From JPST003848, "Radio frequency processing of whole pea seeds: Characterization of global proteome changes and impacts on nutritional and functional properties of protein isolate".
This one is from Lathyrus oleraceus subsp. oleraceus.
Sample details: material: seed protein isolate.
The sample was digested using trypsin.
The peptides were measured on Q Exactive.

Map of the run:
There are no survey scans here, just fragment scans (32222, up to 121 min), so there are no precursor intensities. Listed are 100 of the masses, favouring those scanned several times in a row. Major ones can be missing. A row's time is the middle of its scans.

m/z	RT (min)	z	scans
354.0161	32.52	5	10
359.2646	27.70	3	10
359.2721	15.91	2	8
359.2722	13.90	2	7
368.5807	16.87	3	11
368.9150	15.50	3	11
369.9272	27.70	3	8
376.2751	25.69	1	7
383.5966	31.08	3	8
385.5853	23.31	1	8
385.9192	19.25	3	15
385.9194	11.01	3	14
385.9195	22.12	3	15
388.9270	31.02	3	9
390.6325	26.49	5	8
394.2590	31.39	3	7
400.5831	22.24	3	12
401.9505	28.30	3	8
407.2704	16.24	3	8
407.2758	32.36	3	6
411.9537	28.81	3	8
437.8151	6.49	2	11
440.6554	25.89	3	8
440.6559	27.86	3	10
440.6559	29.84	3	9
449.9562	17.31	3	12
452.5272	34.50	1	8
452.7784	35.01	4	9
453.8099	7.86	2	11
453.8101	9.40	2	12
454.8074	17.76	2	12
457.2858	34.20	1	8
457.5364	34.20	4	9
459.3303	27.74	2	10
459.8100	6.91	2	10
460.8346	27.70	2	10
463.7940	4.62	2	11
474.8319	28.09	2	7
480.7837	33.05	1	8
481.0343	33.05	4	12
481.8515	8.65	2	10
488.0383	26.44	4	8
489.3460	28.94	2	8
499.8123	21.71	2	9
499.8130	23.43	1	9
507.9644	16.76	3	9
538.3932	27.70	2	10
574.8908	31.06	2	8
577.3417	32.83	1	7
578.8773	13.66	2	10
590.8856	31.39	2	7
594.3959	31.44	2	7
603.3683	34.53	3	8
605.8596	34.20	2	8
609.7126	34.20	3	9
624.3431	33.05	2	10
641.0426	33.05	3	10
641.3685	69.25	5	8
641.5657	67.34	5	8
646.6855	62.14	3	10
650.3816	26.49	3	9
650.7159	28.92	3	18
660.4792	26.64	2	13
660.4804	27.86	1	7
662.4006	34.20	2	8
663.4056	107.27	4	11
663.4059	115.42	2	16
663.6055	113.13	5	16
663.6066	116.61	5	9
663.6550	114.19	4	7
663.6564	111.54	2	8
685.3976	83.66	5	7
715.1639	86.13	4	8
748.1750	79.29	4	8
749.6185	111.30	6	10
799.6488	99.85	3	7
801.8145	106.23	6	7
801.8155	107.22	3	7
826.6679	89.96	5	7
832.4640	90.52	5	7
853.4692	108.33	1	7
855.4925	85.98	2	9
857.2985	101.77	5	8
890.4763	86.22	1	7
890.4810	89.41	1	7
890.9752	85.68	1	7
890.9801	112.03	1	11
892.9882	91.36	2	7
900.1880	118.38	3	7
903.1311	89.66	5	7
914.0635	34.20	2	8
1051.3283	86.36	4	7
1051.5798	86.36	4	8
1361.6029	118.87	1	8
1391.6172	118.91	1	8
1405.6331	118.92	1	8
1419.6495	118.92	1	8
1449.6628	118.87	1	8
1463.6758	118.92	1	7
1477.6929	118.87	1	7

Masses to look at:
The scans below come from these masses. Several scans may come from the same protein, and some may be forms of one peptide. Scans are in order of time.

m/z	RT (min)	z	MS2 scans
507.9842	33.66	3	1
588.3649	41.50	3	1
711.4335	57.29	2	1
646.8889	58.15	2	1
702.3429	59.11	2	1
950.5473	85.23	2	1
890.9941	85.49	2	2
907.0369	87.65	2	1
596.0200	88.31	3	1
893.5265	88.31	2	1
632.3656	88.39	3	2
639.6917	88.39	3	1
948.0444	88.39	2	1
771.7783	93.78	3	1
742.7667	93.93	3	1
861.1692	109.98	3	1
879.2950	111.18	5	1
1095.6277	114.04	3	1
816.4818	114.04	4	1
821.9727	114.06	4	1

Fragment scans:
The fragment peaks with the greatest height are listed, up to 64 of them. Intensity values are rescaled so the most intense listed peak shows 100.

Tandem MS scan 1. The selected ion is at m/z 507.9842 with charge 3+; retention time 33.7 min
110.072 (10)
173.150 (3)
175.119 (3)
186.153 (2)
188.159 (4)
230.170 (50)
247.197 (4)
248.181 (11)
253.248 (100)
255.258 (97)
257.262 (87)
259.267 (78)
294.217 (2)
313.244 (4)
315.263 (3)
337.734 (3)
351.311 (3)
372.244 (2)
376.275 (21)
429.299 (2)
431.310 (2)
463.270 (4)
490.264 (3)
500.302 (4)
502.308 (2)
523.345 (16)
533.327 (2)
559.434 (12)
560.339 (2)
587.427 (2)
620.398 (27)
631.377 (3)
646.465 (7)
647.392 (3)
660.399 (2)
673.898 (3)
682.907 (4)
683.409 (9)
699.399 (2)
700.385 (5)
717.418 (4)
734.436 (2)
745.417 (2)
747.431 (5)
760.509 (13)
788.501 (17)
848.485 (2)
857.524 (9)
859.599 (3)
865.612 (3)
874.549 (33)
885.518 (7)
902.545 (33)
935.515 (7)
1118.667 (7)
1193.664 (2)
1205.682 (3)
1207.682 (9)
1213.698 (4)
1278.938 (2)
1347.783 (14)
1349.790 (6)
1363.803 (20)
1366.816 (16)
Marked peaks: 230.170 (intact tag), 902.545 (b4), 874.549 (a4), 620.398 (y3), 376.275 (y1), 788.501 (b3), 523.345 (y2), 760.509 (a3), 559.434 (a1), 885.518 (b4-NH3), 935.515 (y6), 646.465 (a2), 717.418 (y4-NH3), 500.302 (b5(2+)), 337.734 (b2(2+)), 848.485 (y5), 294.217 (b1(2+)), 587.427 (b1), 502.308 (precursor-NH3(3+)), 734.436 (y4)
Candidate: [TMT6plex]-K[TMT6plex]SNNPFK[TMT6plex], 99%

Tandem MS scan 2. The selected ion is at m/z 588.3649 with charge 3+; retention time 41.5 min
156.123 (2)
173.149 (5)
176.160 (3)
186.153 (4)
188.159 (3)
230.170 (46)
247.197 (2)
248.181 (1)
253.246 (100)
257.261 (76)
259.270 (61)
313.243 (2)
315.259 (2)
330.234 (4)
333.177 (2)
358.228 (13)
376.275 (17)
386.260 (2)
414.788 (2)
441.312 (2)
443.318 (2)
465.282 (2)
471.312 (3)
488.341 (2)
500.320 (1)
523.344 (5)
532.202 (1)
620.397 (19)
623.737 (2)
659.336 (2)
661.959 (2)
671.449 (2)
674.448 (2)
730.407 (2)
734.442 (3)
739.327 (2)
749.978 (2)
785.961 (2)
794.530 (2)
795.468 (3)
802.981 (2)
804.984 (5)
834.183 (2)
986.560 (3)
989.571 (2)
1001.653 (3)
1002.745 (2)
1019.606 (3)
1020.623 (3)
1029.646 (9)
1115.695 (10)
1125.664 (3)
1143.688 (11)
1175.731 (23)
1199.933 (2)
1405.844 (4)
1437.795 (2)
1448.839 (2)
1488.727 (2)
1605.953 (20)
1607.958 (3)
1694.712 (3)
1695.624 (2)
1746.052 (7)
Against scan 1, this peptide measures about 241.14 Da heavier. The peaks in common include that scan's y1, y2, y3 and y4. Shifted by that mass, divided by the ion's charge: scan 1's b1(2+) to 414.788 (b3(2+) here), b3 to 1029.646 (b5 here), b4 to 1143.688 (b6 here).
Marked peaks: 230.170 (intact tag), 620.397 (y3), 376.275 (y1), 358.228 (b1), 1143.688 (b6), 1115.695 (a6), 1029.646 (b5), 523.344 (y2), 1405.844 (y8), 330.234 (a1), 1001.653 (a5), 734.442 (y4), 471.312 (b2), 443.318 (a2), 414.788 (b3(2+))
Candidate: [TMT6plex]-QLK[TMT6plex]SNNPFK[TMT6plex], 99%

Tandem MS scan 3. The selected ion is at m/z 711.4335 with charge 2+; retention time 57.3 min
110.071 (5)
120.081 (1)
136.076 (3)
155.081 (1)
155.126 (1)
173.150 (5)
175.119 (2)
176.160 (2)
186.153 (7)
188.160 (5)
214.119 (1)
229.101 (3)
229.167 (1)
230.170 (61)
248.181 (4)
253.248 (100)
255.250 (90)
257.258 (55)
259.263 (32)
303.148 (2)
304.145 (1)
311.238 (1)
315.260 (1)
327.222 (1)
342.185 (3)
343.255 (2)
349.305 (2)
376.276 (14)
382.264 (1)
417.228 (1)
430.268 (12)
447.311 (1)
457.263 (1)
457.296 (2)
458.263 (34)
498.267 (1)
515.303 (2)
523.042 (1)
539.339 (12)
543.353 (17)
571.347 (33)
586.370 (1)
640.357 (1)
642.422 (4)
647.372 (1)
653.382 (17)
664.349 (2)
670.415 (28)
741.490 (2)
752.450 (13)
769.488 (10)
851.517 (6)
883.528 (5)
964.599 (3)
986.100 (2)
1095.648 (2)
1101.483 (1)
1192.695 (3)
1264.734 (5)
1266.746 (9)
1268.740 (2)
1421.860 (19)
Marked peaks: 230.170 (intact tag), 458.263 (b2), 571.347 (b3), 670.415 (b4), 1421.860 (precursor), 543.353 (a3), 653.382 (y3), 376.276 (y1), 752.450 (y4), 430.268 (a2), 539.339 (y2), 769.488 (b5), 851.517 (y5), 883.528 (b6), 642.422 (a4), 964.599 (y6), 136.076 (Y immonium), 741.490 (a5), 1095.648 (y7), 327.222 (b1)
Candidate: [TMT6plex]-PMIVVNYK[TMT6plex], 99%

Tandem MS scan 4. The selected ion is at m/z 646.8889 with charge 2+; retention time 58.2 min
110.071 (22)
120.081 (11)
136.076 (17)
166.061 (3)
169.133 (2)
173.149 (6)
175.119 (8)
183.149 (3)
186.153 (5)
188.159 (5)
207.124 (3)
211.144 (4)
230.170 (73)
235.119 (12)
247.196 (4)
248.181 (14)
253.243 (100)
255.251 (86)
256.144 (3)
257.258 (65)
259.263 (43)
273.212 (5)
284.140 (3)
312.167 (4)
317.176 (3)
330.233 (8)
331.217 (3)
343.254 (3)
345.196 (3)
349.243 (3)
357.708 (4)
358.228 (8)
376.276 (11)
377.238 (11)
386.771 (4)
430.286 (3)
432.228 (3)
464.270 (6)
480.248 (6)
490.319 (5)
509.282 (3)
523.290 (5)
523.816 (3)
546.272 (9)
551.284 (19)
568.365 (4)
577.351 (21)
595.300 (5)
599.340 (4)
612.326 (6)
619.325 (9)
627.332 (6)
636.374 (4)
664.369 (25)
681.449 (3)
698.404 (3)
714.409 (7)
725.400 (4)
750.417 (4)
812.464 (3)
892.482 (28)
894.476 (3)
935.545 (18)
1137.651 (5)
Marked peaks: 230.170 (intact tag), 935.545 (y8), 358.228 (b1), 175.119 (y1), 330.233 (a1), 612.326 (y5), 595.300 (y5-NH3), 312.167 (y3-NH3), 568.365 (b3), 681.449 (b4)
Candidate: [TMT6plex]-QPIIPWGPR, 40%; else anything else, 60%

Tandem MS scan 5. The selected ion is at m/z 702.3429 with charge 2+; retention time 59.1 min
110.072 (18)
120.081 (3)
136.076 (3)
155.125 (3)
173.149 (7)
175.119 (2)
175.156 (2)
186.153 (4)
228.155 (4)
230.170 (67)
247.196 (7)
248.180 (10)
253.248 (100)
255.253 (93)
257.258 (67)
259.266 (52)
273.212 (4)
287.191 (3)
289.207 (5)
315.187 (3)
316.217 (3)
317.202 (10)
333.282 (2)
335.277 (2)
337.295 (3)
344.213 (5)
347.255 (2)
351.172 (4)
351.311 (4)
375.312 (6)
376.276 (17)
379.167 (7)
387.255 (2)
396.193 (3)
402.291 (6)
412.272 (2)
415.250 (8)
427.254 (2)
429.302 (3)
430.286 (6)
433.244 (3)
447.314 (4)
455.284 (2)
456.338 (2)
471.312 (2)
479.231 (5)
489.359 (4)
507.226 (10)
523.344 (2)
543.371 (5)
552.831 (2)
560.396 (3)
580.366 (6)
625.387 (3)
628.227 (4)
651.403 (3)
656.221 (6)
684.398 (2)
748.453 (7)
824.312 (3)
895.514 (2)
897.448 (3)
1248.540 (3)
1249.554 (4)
Marked peaks: 230.170 (intact tag), 376.276 (y1), 507.226 (b2), 379.167 (b1), 748.453 (y5), 656.221 (b3), 580.366 (y3), 479.231 (a2), 628.227 (a3), 351.172 (a1), 824.312 (b5), 120.081 (F immonium), 651.403 (y4), 897.448 (y6), 523.344 (y2)
Candidate: [+229.1629]-C[+45.9877]QC[+45.9877]PAGFK[+229.1629], 90%

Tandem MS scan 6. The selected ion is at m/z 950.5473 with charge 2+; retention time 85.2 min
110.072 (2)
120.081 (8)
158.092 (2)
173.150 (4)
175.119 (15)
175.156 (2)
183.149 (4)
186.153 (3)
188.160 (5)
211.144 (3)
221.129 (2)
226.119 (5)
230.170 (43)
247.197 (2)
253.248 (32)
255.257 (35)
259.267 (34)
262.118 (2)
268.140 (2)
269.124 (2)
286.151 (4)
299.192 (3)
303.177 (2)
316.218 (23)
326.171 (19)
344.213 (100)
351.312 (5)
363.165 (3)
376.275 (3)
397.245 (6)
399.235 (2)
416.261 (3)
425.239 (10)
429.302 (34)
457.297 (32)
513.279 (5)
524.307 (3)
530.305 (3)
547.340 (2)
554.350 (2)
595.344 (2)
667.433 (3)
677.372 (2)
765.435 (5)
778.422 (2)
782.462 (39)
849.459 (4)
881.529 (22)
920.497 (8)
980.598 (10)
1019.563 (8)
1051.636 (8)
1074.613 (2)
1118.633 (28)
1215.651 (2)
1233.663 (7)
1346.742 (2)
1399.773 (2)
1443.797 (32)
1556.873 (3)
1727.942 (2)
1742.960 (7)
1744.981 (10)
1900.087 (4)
Marked peaks: 344.213 (b1), 230.170 (intact tag), 782.462 (b5), 429.302 (a2), 457.297 (b2), 1443.797 (y13), 1118.633 (y10), 316.218 (a1), 881.529 (b6), 326.171 (int PLD), 175.119 (y1), 980.598 (b7), 425.239 (int PLDV), 920.497 (y8), 120.081 (F immonium), 1051.636 (b8), 1019.563 (y9), 1233.663 (y11), 513.279 (y4-NH3), 765.435 (b5-NH3), 183.149 (int LP-CO), 849.459 (y7), 286.151 (y2-NH3), 1900.087 (precursor), 667.433 (b4), 1556.873 (y14), 211.144 (int LP), 530.305 (y4), 363.165 (int TFN), 416.261 (y3), 524.307 (int PLDVV), 677.372 (y5), 778.422 (y6), 262.118 (int FN), 554.350 (b3), 595.344 (int PLDVVA), 303.177 (y2), 1215.651 (y11-H2O), 1346.742 (y12), 158.092 (y1-NH3), 399.235 (y3-NH3)
Candidate: [TMT6plex]-NLPLDVVAATFNLQR, 99%

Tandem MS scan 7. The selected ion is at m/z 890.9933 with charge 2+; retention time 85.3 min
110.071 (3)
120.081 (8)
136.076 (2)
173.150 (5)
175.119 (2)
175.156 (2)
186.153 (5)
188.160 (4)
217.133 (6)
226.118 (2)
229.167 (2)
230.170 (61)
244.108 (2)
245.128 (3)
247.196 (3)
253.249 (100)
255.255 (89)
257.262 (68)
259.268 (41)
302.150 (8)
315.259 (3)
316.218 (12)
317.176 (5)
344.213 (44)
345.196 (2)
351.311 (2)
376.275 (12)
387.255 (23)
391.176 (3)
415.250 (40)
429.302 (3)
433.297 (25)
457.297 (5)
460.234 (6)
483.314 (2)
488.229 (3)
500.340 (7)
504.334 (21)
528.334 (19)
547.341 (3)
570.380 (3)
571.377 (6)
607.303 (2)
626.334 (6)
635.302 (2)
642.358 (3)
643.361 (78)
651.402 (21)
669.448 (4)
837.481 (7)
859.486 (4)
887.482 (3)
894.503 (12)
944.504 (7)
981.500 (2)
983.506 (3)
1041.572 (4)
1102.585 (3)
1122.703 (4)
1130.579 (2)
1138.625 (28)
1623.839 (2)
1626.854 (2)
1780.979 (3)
Marked peaks: 643.361 (b4), 230.170 (intact tag), 344.213 (b1), 415.250 (b2), 1138.625 (y8), 433.297 (y2), 387.255 (a2), 504.334 (y3), 651.402 (y4), 528.334 (b3), 894.503 (y6), 316.218 (a1), 376.275 (y1), 302.150 (int PFG), 120.081 (F immonium), 837.481 (y5), 944.504 (b7), 500.340 (a3), 217.133 (int PF-CO), 626.334 (b4-NH3), 1041.572 (y7), 859.486 (a6), 488.229 (int PFGW), 245.128 (int PF), 1780.979 (precursor), 887.482 (b6), 1102.585 (a8), 391.176 (int FGW), 244.108 (int GW), 635.302 (int PFGWF), 1130.579 (b8)
Candidate: [TMT6plex]-NALDPFGWFAGK[TMT6plex], 99%

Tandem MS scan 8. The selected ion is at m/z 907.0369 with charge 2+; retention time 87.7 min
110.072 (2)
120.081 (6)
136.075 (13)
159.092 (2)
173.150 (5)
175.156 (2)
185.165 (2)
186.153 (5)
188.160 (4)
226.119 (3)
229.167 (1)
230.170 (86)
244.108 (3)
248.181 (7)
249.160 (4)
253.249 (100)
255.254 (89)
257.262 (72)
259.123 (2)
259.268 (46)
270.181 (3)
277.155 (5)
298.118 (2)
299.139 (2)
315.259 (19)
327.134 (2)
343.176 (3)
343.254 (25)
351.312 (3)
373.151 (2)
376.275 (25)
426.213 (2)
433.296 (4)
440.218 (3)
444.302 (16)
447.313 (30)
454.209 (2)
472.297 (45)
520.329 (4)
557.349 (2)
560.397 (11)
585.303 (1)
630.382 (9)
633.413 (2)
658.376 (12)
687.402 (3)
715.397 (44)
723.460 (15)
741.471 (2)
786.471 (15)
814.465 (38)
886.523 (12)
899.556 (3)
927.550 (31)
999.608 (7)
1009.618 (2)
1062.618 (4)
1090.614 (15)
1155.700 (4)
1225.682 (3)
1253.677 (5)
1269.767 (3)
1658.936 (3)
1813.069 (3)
Marked peaks: 230.170 (intact tag), 472.297 (b2), 715.397 (b4), 814.465 (b5), 927.550 (b6), 447.313 (y2), 376.275 (y1), 343.254 (b1), 315.259 (a1), 444.302 (a2), 786.471 (a5), 723.460 (y4), 1090.614 (b7), 136.075 (Y immonium), 886.523 (y5), 658.376 (b3), 560.397 (y3), 630.382 (a3), 999.608 (y6), 1253.677 (b8), 277.155 (int LY), 249.160 (int LY-CO), 1155.700 (y8), 1062.618 (a7), 899.556 (a6), 1813.069 (precursor), 1225.682 (a8), 244.108 (int WG), 440.218 (int LYY), 687.402 (a4), 270.181 (int GVL), 343.176 (int WGV), 159.092 (W immonium), 327.134 (int YY), 299.139 (int YY-CO), 373.151 (int EWG)
Candidate: [TMT6plex]-LEWGVLYYIAK[TMT6plex], 99%

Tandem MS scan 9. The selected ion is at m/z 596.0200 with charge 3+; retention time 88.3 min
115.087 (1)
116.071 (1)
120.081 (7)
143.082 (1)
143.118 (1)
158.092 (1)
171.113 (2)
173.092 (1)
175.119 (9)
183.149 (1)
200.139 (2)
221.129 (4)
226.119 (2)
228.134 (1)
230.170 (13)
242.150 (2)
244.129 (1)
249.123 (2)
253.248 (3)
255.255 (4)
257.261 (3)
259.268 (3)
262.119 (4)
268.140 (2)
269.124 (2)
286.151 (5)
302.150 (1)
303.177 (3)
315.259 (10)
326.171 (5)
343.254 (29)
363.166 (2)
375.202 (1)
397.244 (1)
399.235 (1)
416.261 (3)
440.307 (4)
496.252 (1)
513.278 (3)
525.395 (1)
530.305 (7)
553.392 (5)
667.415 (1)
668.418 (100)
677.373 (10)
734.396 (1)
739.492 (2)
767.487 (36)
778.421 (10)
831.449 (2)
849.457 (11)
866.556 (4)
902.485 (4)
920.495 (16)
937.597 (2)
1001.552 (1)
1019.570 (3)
Compared with scan 6, this peptide measures about 114.04 Da lighter. Shared peaks include that scan's y2, y3, y4, y5, y6, y7, y8 and y9. Moved by the same mass: scan 6's b2 to 343.254 (b1 here), b3 to 440.307 (b2 here), b4 to 553.392 (b3 here), b5 to 668.418 (b4 here), b6 to 767.487 (b5 here).
Marked peaks: 668.418 (b4), 767.487 (b5), 343.254 (b1), 920.495 (y8), 230.170 (intact tag), 849.457 (y7), 778.421 (y6), 677.373 (y5), 315.259 (a1), 175.119 (y1), 530.305 (y4), 120.081 (F immonium), 326.171 (int PLD), 553.392 (b3), 286.151 (y2-NH3), 902.485 (y8-H2O), 866.556 (b6), 262.119 (int FN), 221.129 (int TF-CO), 440.307 (b2), 416.261 (y3), 1019.570 (y9), 513.278 (y4-NH3), 303.177 (y2), 739.492 (a5), 226.119 (int AAT-H2O), 363.166 (int TFN), 249.123 (int TF), 242.150 (int LQ), 200.139 (int NL-CO), 831.449 (y7-H2O), 937.597 (b7), 171.113 (int VA), 143.118 (int VA-CO), 399.235 (y3-NH3), 244.129 (int AAT), 115.087 (int AA-CO), 158.092 (y1-NH3), 228.134 (int NL), 173.092 (int AT), 1001.552 (y9-H2O), 375.202 (int FNL), 525.395 (a3), 143.082 (int AA)
Candidate: [TMT6plex]-LPLDVVAATFNLQR, 99%

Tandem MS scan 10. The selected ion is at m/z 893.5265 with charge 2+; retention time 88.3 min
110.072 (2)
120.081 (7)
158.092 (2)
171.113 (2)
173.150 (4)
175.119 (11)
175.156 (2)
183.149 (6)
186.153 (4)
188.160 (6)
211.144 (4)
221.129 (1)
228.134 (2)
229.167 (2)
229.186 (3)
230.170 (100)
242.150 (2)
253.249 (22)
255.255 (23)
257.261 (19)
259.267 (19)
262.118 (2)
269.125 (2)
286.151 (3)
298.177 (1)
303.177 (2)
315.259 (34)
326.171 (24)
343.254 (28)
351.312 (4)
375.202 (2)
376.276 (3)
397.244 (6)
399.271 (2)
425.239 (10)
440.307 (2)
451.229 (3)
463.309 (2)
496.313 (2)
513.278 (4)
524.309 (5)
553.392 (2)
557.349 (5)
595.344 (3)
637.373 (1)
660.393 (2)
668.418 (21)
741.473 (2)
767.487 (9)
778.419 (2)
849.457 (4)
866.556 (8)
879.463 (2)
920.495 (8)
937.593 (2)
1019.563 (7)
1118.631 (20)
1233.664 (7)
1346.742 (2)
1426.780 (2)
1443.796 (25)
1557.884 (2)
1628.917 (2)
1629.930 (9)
Same neutral mass as scan 9, in a different charge state and at about the same time. Recurring here: scan 9's b6, b7, y1, y2, y6, y7, y8 and y9.
Marked peaks: 230.170 (intact tag), 315.259 (a1), 343.254 (b1), 1443.796 (y13), 326.171 (int PLD), 668.418 (b4), 1118.631 (y10), 175.119 (y1), 425.239 (int PLDV), 767.487 (b5), 920.495 (y8), 866.556 (b6), 1019.563 (y9), 1233.664 (y11), 120.081 (F immonium), 183.149 (int PL-CO), 524.309 (int PLDVV), 849.457 (y7), 211.144 (int PL), 513.278 (y4-NH3), 595.344 (int PLDVVA), 286.151 (y2-NH3), 937.593 (b7), 1346.742 (y12), 553.392 (b3), 242.150 (int LQ), 171.113 (int VA), 262.118 (int FN), 158.092 (y1-NH3), 440.307 (b2), 228.134 (int NL), 1426.780 (y13-NH3), 778.419 (y6), 375.202 (int FNL), 303.177 (y2)
Candidate: [TMT6plex]-LPLDVVAATFNLQR, 99%

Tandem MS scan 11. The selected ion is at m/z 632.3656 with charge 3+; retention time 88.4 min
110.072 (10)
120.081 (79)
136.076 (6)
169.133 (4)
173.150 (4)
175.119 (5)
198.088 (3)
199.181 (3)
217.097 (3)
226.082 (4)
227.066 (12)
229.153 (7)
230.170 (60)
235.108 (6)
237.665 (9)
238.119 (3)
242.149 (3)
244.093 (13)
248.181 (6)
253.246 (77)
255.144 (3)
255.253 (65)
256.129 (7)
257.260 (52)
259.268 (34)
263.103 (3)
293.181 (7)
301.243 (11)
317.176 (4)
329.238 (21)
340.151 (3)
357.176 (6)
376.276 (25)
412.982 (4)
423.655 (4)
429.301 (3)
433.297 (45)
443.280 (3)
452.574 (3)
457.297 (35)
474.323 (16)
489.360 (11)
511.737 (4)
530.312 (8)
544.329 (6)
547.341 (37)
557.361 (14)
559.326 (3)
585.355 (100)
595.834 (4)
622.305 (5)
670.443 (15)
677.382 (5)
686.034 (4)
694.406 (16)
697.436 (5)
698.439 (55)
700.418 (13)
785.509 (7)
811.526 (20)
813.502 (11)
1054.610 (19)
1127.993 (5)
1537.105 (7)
Marked peaks: 585.355 (b3), 120.081 (F immonium), 230.170 (intact tag), 698.439 (b4), 433.297 (y2), 547.341 (y3), 457.297 (b2), 376.276 (y1), 329.238 (b1), 811.526 (b5), 1054.610 (b7), 694.406 (y4), 670.443 (a4), 557.361 (a3), 244.093 (int QD), 301.243 (a1), 530.312 (y3-NH3), 235.108 (int DF-CO), 357.176 (int LQD), 677.382 (y4-NH3), 429.301 (a2), 242.149 (int QL), 263.103 (int DF)
Candidate: [TMT6plex]-VQQLLQDFFNGK[TMT6plex], 99%

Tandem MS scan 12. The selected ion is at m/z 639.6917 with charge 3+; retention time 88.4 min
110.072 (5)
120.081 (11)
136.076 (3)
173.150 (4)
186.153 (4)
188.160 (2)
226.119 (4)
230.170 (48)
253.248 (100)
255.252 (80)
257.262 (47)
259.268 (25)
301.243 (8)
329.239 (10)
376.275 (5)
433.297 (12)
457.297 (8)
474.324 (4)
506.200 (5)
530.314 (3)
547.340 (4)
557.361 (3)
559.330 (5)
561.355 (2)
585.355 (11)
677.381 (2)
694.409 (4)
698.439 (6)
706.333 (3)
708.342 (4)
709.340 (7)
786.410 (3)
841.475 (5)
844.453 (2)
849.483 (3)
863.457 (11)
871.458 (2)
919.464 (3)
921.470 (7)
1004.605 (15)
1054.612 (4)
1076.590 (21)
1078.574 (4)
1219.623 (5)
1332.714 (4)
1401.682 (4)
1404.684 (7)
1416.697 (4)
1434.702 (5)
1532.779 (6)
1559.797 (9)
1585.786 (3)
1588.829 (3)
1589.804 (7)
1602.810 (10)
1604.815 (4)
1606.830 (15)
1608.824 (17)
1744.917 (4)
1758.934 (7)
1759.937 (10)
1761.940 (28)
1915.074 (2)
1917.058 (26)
Compared with scan 11, the neutral mass is about 21.98 Da heavier. Recurring here: scan 11's b1, b2, b3, b4, y1, y2, y3 and y4. Shifted by that mass: scan 11's b7 to 1076.590.
Marked peaks: 230.170 (intact tag), 1917.058 (precursor), 1076.590 (b7), 433.297 (y2), 585.355 (b3), 120.081 (F immonium), 329.239 (b1), 301.243 (a1), 457.297 (b2), 698.439 (b4), 376.275 (y1), 841.475 (y5), 1219.623 (y8), 547.340 (y3), 694.409 (y4), 1332.714 (y9), 530.314 (y3-NH3), 557.361 (a3), 786.410 (y11-NH3(2+)), 1588.829 (y11), 677.381 (y4-NH3)
Candidate: [TMT6plex]-VQQLLQDFFNGK[TMT6plex], carrying a sodium ion in place of a proton (+21.982 Da) at an undetermined site, 90%

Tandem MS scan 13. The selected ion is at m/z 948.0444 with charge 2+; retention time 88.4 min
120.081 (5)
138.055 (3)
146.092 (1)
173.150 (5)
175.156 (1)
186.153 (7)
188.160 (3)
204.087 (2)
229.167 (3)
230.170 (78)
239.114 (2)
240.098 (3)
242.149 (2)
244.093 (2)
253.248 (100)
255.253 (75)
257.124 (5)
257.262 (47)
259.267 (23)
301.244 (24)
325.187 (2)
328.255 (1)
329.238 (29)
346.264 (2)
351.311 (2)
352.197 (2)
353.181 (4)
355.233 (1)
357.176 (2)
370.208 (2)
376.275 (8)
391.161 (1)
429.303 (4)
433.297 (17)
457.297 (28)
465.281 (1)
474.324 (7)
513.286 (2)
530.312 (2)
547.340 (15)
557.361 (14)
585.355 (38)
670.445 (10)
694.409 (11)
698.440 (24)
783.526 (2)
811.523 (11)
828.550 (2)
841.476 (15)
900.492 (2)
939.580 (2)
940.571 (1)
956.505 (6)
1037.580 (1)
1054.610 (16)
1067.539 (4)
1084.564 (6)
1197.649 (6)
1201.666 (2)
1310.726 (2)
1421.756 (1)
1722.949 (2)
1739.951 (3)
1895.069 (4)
Same neutral mass as scan 11, at another charge and at about the same time. The peaks in common include that scan's b3, b4, b5, b7, y1, y2, y3 and y4.
Marked peaks: 230.170 (intact tag), 585.355 (b3), 329.238 (b1), 457.297 (b2), 698.440 (b4), 301.244 (a1), 433.297 (y2), 1054.610 (b7), 841.476 (y5), 547.340 (y3), 557.361 (a3), 811.523 (b5), 694.409 (y4), 670.445 (a4), 376.275 (y1), 956.505 (y6), 1197.649 (y8), 1084.564 (y7), 257.124 (int QQ), 120.081 (F immonium), 429.303 (a2), 1895.069 (precursor), 1067.539 (y7-NH3), 357.176 (int LQD), 370.208 (int QQL), 783.526 (a5), 1310.726 (y9), 939.580 (b6), 244.093 (int QD), 530.312 (y3-NH3), 242.149 (int QL), 355.233 (int QLL), 1421.756 (y10-NH3), 391.161 (int QDF), 1037.580 (b7-NH3)
Candidate: [TMT6plex]-VQQLLQDFFNGK[TMT6plex], 99%

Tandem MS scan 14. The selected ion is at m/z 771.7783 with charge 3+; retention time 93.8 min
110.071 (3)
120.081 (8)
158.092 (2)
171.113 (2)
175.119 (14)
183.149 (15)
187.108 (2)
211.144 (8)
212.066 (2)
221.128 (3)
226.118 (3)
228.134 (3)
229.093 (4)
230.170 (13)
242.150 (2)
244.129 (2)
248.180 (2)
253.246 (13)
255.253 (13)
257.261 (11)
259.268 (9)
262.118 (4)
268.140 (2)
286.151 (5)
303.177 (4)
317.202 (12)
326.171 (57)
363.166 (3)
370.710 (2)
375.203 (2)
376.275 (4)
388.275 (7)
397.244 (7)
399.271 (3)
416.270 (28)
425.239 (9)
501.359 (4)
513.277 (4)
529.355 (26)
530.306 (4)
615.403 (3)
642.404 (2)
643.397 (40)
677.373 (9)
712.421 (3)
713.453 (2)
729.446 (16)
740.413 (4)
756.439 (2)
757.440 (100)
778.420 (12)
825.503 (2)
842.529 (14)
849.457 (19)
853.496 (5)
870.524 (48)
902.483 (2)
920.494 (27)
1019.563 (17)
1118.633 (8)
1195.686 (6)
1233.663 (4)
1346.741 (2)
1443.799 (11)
Relative to scan 6, the neutral mass is about 413.23 Da heavier. Shared peaks include that scan's y6, y7, y8, y9, y10, y11, y12 and y13. Moved by the same mass: that scan's b1 to 757.440 (b5 here), b2 to 870.524 (b6 here), b5 to 1195.686 (b9 here).
Marked peaks: 757.440 (b5), 326.171 (int PLD), 870.524 (b6), 643.397 (b4), 416.270 (b2), 920.494 (y8), 529.355 (b3), 849.457 (y7), 1019.563 (y9), 729.446 (a5), 183.149 (int LP-CO), 175.119 (y1), 842.529 (a6), 230.170 (intact tag), 778.420 (y6), 317.202 (b1), 1443.799 (y13), 677.373 (y5), 425.239 (int PLDV), 120.081 (F immonium), 1118.633 (y10), 211.144 (int LP), 388.275 (a2), 1195.686 (b9), 286.151 (y2-NH3), 853.496 (b6-NH3), 513.277 (y4-NH3), 1233.663 (y11), 303.177 (y2), 262.118 (int FN), 530.306 (y4), 229.093 (int NN), 740.413 (b5-NH3), 501.359 (a3), 226.118 (int AAT-H2O), 615.403 (a4), 363.166 (int TFN), 228.134 (int IN), 375.203 (int FNL), 158.092 (y1-NH3), 1346.741 (y12), 242.150 (int LQ), 171.113 (int VA), 902.483 (y8-H2O), 244.129 (int AAT)
Candidate: [TMT6plex]-SVINNLPLDVVAATFNLQR, 99%

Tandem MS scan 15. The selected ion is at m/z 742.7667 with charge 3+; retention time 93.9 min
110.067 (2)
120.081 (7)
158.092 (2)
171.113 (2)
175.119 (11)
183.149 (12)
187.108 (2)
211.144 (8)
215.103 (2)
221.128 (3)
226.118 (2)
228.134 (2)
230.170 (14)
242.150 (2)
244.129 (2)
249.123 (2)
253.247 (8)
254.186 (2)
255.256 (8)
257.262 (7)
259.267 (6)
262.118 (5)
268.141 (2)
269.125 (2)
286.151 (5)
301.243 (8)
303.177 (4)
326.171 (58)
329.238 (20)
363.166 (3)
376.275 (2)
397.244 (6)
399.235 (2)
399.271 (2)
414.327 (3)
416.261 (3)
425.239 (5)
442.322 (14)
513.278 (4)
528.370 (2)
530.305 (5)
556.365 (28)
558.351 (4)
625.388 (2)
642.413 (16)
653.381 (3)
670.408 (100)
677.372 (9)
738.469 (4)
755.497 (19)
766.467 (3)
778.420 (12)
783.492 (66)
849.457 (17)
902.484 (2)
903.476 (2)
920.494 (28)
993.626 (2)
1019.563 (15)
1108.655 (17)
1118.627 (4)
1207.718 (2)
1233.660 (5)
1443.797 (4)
Compared with scan 14, this peptide measures about 87.03 Da lighter. Recurring here: scan 14's y5, y6, y7, y8, y9, y10, y11 and y13. Moved by the same mass: that scan's b2 to 329.238 (b1 here), b3 to 442.322 (b2 here), b4 to 556.365 (b3 here), b5 to 670.408 (b4 here), b6 to 783.492 (b5 here).
Marked peaks: 670.408 (b4), 783.492 (b5), 326.171 (int PLD), 920.494 (y8), 556.365 (b3), 329.238 (b1), 755.497 (a5), 849.457 (y7), 1108.655 (b8), 642.413 (a4), 1019.563 (y9), 230.170 (intact tag), 442.322 (b2), 183.149 (int LP-CO), 778.420 (y6), 175.119 (y1), 677.372 (y5), 301.243 (a1), 211.144 (int LP), 120.081 (F immonium), 425.239 (int PLDV), 530.305 (y4), 262.118 (int FN), 286.151 (y2-NH3), 1233.660 (y11), 1118.627 (y10), 1443.797 (y13), 513.278 (y4-NH3), 303.177 (y2), 414.327 (a2), 766.467 (b5-NH3), 363.166 (int TFN), 653.381 (b4-NH3), 416.261 (y3), 221.128 (int TF-CO), 244.129 (int AAT), 226.118 (int AAT-H2O), 171.113 (int VA), 228.134 (int IN), 242.150 (int LQ), 249.123 (int TF), 993.626 (b7), 187.108 (int DV-CO), 158.092 (y1-NH3), 528.370 (a3), 215.103 (int DV), 399.235 (y3-NH3), 902.484 (y8-H2O), 1207.718 (b9)
Candidate: [TMT6plex]-VINNLPLDVVAATFNLQR, 99%

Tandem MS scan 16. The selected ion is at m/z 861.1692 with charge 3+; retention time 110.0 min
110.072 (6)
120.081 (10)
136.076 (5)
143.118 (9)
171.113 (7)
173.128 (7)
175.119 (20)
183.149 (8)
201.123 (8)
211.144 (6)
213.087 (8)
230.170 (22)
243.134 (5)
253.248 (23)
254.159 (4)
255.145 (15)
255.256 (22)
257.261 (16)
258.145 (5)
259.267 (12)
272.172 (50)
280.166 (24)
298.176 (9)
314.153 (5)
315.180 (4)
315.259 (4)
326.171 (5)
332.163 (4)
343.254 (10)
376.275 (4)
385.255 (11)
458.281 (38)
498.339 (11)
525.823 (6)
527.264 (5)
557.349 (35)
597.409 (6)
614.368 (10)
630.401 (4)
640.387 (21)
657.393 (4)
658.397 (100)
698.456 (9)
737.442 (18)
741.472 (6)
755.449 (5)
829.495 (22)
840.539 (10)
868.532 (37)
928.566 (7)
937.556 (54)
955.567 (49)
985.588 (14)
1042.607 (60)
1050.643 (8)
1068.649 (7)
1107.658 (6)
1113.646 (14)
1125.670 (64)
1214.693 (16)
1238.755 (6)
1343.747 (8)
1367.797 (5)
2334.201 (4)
Marked peaks: 658.397 (b4), 1125.670 (b9), 1042.607 (y10), 937.556 (b7-H2O), 272.172 (y2), 955.567 (b7), 458.281 (b2), 868.532 (b6), 557.349 (b3), 280.166 (int VTP-H2O), 230.170 (intact tag), 829.495 (y7), 640.387 (b4-H2O), 175.119 (y1), 737.442 (b5-H2O), 1214.693 (y12), 255.145 (y2-NH3), 1113.646 (y11), 985.588 (y9), 385.255 (y3), 498.339 (y4), 343.254 (b1), 840.539 (a6), 698.456 (y6), 143.118 (int LG-CO), 298.176 (int VTP), 183.149 (int PL-CO), 201.123 (int VT), 1050.643 (b8-H2O), 171.113 (int LG), 928.566 (y8), 1068.649 (b8), 173.128 (int VT-CO), 211.144 (int PL), 1107.658 (b9-H2O), 1238.755 (b10), 597.409 (y5), 243.134 (int LE), 314.153 (int VMT-H2O), 258.145 (int SLG), 755.449 (b5), 1367.797 (b11), 630.401 (a4), 254.159 (y2-H2O), 315.259 (a1), 332.163 (int VMT)
Candidate: [TMT6plex]-LDVTPLSLGLETAGGVMTVLIPR, 99%

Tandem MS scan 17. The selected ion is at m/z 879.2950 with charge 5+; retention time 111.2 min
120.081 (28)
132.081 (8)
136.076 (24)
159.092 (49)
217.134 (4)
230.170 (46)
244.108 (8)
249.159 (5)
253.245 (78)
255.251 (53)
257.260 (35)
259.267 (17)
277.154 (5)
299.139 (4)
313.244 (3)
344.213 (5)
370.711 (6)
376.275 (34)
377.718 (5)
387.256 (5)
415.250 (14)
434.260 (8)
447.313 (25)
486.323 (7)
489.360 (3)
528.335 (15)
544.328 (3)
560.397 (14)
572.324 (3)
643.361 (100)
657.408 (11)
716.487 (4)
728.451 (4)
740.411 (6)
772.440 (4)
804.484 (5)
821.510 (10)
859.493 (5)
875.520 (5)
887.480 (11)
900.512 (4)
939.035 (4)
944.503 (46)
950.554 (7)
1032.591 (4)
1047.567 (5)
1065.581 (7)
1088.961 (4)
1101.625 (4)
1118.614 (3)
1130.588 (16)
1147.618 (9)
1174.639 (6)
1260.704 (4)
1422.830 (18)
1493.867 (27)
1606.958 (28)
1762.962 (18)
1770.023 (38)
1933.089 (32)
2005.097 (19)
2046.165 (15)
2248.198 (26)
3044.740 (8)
Relative to scan 8, the neutral mass is about 2579.38 Da heavier. Shared peaks include that scan's y1, y2 and y3.
Marked peaks: 643.361 (b4), 159.092 (W immonium), 944.503 (b7), 230.170 (intact tag), 1770.023 (y12), 376.275 (y1), 1933.089 (y13), 1606.958 (y11), 120.081 (F immonium), 1493.867 (y10), 2248.198 (b16), 447.313 (y2), 136.076 (Y immonium), 2005.097 (b14), 1762.962 (b12), 1422.830 (y9), 1130.588 (b8), 2046.165 (y14), 528.335 (b3), 560.397 (y3), 415.250 (b2), 887.480 (b6), 657.408 (int GK[TMT6plex]LE), 821.510 (y6), 244.108 (int GW), 3044.740 (y21), 1065.581 (y8), 950.554 (y7), 486.323 (int AGK[TMT6plex]), 740.411 (b5), 277.154 (int LY), 249.159 (int LY-CO), 344.213 (b1), 1047.567 (y8-H2O), 387.256 (a2), 804.484 (y6-NH3), 1101.625 (y16(2+)), 544.328 (int AK[TMT6plex]D)
Candidate: [TMT6plex]-NALDPFGWFAGK[TMT6plex]LEWGVLYYIAK[TMT6plex]DEGGFLAK[TMT6plex], 99%

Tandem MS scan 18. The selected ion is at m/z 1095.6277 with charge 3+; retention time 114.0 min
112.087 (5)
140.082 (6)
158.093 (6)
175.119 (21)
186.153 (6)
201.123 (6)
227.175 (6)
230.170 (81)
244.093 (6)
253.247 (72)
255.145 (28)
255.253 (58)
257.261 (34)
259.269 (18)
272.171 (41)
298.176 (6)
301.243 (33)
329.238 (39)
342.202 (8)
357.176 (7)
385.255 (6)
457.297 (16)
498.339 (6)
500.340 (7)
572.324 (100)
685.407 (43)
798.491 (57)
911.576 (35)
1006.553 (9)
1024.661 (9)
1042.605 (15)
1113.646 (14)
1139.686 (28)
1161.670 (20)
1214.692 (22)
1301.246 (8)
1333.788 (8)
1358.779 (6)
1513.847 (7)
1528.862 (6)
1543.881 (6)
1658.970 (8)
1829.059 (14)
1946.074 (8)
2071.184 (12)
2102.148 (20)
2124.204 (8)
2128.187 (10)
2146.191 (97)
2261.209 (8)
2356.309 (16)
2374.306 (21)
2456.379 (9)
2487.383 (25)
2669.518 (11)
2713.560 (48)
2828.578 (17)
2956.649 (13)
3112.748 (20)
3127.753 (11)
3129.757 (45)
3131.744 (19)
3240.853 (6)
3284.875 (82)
Compared with scan 16, this peptide measures about 703.38 Da heavier. The peaks in common include scan 16's y1, y2, y3, y4, y10, y11 and y12. Shifted by that mass: that scan's b2 to 1161.670 (b8 here), b9 to 1829.059 (b15 here), b11 to 2071.184 (b17 here).
Marked peaks: 572.324 (b3), 3284.875 (precursor), 230.170 (intact tag), 798.491 (b5), 2713.560 (y26), 685.407 (b4), 272.171 (y2), 329.238 (b1), 911.576 (b6), 301.243 (a1), 255.145 (y2-NH3), 2487.383 (y24), 1214.692 (y12), 175.119 (y1), 2374.306 (y23), 1161.670 (b8), 2828.578 (y27), 457.297 (b2), 2356.309 (y23-H2O), 1042.605 (y10), 1113.646 (y11), 1829.059 (b15), 2956.649 (y28), 2071.184 (b17), 1024.661 (b7), 2456.379 (b22), 342.202 (int DLL), 2261.209 (y22), 2124.204 (y21), 1513.847 (y15), 357.176 (int QDL), 385.255 (y3), 201.123 (int VT), 227.175 (int LL), 498.339 (y4), 244.093 (int QD), 158.093 (y1-NH3), 298.176 (int VTP), 112.087 (R-NH3 immonium)
Candidate: [TMT6plex]-VQDLLLLDVTPLSLGLETAGGVMTVLIPR with a sodium ion in place of a proton (+21.982 Da); the site is not settled, 90%

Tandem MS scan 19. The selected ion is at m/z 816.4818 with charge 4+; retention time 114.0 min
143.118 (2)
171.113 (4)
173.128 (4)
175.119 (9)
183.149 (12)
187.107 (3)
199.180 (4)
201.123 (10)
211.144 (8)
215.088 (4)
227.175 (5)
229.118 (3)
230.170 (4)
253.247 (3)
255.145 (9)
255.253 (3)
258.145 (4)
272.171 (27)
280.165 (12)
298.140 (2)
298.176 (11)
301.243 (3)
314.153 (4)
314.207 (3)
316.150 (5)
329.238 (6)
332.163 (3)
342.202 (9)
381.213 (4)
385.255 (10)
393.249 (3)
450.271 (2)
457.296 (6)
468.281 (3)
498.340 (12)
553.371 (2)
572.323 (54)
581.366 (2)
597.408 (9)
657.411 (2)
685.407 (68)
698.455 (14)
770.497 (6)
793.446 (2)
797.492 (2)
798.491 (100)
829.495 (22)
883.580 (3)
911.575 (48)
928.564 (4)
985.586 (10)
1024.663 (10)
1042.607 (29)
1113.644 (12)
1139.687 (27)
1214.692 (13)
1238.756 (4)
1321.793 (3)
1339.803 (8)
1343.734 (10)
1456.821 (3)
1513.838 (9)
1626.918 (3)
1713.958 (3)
Against scan 18, the neutral mass is about 21.96 Da lighter. The peaks in common include that scan's y1, y2, y3, y4, y10, y11, y12 and y15. Shifted by that mass: scan 18's b8 to 1139.687.
Marked peaks: 798.491 (b5), 685.407 (b4), 572.323 (b3), 911.575 (b6), 1042.607 (y10), 1139.687 (b8), 272.171 (y2), 829.495 (y7), 698.455 (y6), 1214.692 (y12), 1113.644 (y11), 498.340 (y4), 280.165 (int VTP-H2O), 183.149 (int PL-CO), 298.176 (int VTP), 385.255 (y3), 1024.663 (b7), 201.123 (int VT), 1343.734 (y13), 985.586 (y9), 1513.838 (y15), 255.145 (y2-NH3), 175.119 (y1), 597.408 (y5), 342.202 (int DLL), 211.144 (int PL), 1339.803 (b10), 770.497 (a5), 329.238 (b1), 457.296 (b2), 316.150 (int DVT), 227.175 (int LL), 199.180 (int LL-CO), 173.128 (int VT-CO), 171.113 (int LG), 230.170 (intact tag), 1238.756 (b9), 314.153 (int VMT-H2O), 928.564 (y8), 258.145 (int SLG), 1321.793 (b10-H2O), 229.118 (int DL), 468.281 (int PLSLG), 314.207 (int LSL), 1713.958 (y17), 1456.821 (y14), 332.163 (int VMT), 301.243 (a1), 883.580 (a6), 1626.918 (y16), 657.411 (a4), 581.366 (int PLSLGL), 143.118 (int LG-CO), 298.140 (int DVT-H2O)
Candidate: [TMT6plex]-VQDLLLLDVTPLSLGLETAGGVMTVLIPR, 99%

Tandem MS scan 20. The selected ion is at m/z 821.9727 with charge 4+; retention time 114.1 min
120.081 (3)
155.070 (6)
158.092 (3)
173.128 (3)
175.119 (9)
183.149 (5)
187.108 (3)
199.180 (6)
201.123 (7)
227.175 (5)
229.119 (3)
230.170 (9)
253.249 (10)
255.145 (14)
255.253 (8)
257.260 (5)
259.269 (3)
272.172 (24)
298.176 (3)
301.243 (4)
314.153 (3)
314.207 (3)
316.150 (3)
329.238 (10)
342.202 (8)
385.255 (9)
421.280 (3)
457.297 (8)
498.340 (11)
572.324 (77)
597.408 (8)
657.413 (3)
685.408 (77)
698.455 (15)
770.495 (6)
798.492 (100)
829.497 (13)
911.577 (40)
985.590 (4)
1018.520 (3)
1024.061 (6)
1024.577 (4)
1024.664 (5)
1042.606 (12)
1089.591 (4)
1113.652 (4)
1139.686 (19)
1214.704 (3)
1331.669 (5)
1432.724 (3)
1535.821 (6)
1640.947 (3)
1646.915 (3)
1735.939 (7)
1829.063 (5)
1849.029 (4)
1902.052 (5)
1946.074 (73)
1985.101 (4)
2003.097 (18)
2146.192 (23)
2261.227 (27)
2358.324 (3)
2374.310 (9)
The same neutral mass as scan 18, in a different charge state and at about the same time. A modification may sit on another residue here, which would move the fragments between the two sites. Recurring here: that scan's y1, y2, y3, y4, y10, y11, y22 and y23.
Marked peaks: 798.492 (b5), 685.408 (b4), 572.324 (b3), 1946.074 (y19), 911.577 (b6), 2261.227 (y22), 272.172 (y2), 2146.192 (y21), 1139.686 (b8), 698.455 (y6), 255.145 (y2-NH3), 829.497 (y7), 1042.606 (y10), 498.340 (y4), 329.238 (b1), 230.170 (intact tag), 2374.310 (y23), 175.119 (y1), 385.255 (y3), 342.202 (int DLL), 457.297 (b2), 597.408 (y5), 201.123 (int VT), 1735.939 (y17), 199.180 (int LL-CO), 1535.821 (y15), 1024.061 (y20(2+)), 770.495 (a5), 1024.664 (b7), 227.175 (int LL), 1849.029 (y18), 985.590 (y9), 301.243 (a1), 1113.652 (y11), 316.150 (int DVT), 229.119 (int DL), 173.128 (int VT-CO), 657.413 (a4), 158.092 (y1-NH3), 298.176 (int VTP), 314.207 (int LSL)
Candidate: [TMT6plex]-VQDLLLLDVTPLSLGLETAGGVMTVLIPR with a sodium ion in place of a proton (+21.982 Da) (unlocalised), 90%

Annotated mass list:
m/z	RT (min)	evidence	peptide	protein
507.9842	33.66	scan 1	[TMT6plex]-K[TMT6plex]SNNPFK[TMT6plex]	LEGA2 (or a close relative)
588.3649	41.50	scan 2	[TMT6plex]-QLK[TMT6plex]SNNPFK[TMT6plex]	LEGA2 (or a close relative)
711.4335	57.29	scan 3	[TMT6plex]-PMIVVNYK[TMT6plex]	hsp70
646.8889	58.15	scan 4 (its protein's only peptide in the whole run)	[TMT6plex]-QPIIPWGPR (only a guess)	Uncharacterized protein (A0A9D5AZ73), if the peptide is right (rests on one peptide)
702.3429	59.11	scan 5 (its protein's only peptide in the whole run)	[+229.1629]-C[+45.9877]QC[+45.9877]PAGFK[+229.1629]	BP80 (rests on one peptide)
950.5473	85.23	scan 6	[TMT6plex]-NLPLDVVAATFNLQR	LEGA2 (or a close relative)
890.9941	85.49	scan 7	[TMT6plex]-NALDPFGWFAGK[TMT6plex]	Peroxygenase (A0A9D4W9R0)
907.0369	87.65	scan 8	[TMT6plex]-LEWGVLYYIAK[TMT6plex]	Peroxygenase (A0A9D4W9R0)
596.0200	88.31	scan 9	[TMT6plex]-LPLDVVAATFNLQR	LEGA2 (or a close relative)
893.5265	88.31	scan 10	[TMT6plex]-LPLDVVAATFNLQR	LEGA2 (or a close relative)
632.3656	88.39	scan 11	[TMT6plex]-VQQLLQDFFNGK[TMT6plex]	hsp70
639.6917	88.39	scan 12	[TMT6plex]-VQQLLQDFFNGK[TMT6plex] and a sodium ion in place of a proton (+21.982 Da), position not fixed by the fragments	hsp70
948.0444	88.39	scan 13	[TMT6plex]-VQQLLQDFFNGK[TMT6plex]	hsp70
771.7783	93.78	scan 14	[TMT6plex]-SVINNLPLDVVAATFNLQR	LEGA2 (or a close relative)
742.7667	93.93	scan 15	[TMT6plex]-VINNLPLDVVAATFNLQR	LEGA2 (or a close relative)
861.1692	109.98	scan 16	[TMT6plex]-LDVTPLSLGLETAGGVMTVLIPR	hsp70
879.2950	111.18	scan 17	[TMT6plex]-NALDPFGWFAGK[TMT6plex]LEWGVLYYIAK[TMT6plex]DEGGFLAK[TMT6plex]	Peroxygenase (A0A9D4W9R0)
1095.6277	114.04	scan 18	[TMT6plex]-VQDLLLLDVTPLSLGLETAGGVMTVLIPR + a sodium ion in place of a proton (+21.982 Da) (site open)	hsp70
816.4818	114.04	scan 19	[TMT6plex]-VQDLLLLDVTPLSLGLETAGGVMTVLIPR	hsp70
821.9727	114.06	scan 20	[TMT6plex]-VQDLLLLDVTPLSLGLETAGGVMTVLIPR with a sodium ion in place of a proton (+21.982 Da); the site is not settled	hsp70

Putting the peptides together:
- Scans 1, 2, 6, 9, 10, 14 and 15: 6 peptides of Legumin A2 (LEGA2, P15838). These scans cover residues 475-493 and 498-506 of its 520 residues. Each could also come from a close relative.
- Scans 3, 11, 12, 13, 16, 18, 19 and 20: 4 peptides of Heat shock protein hsp70 (hsp70, Q40980). These scans cover residues 104-111, 351-362 and 393-421 of its 648 residues.
- Scans 7, 8 and 17: 3 peptides of Peroxygenase (KIW84_063752, A0A9D4W9R0). These scans cover residues 182-212 of its 241 residues.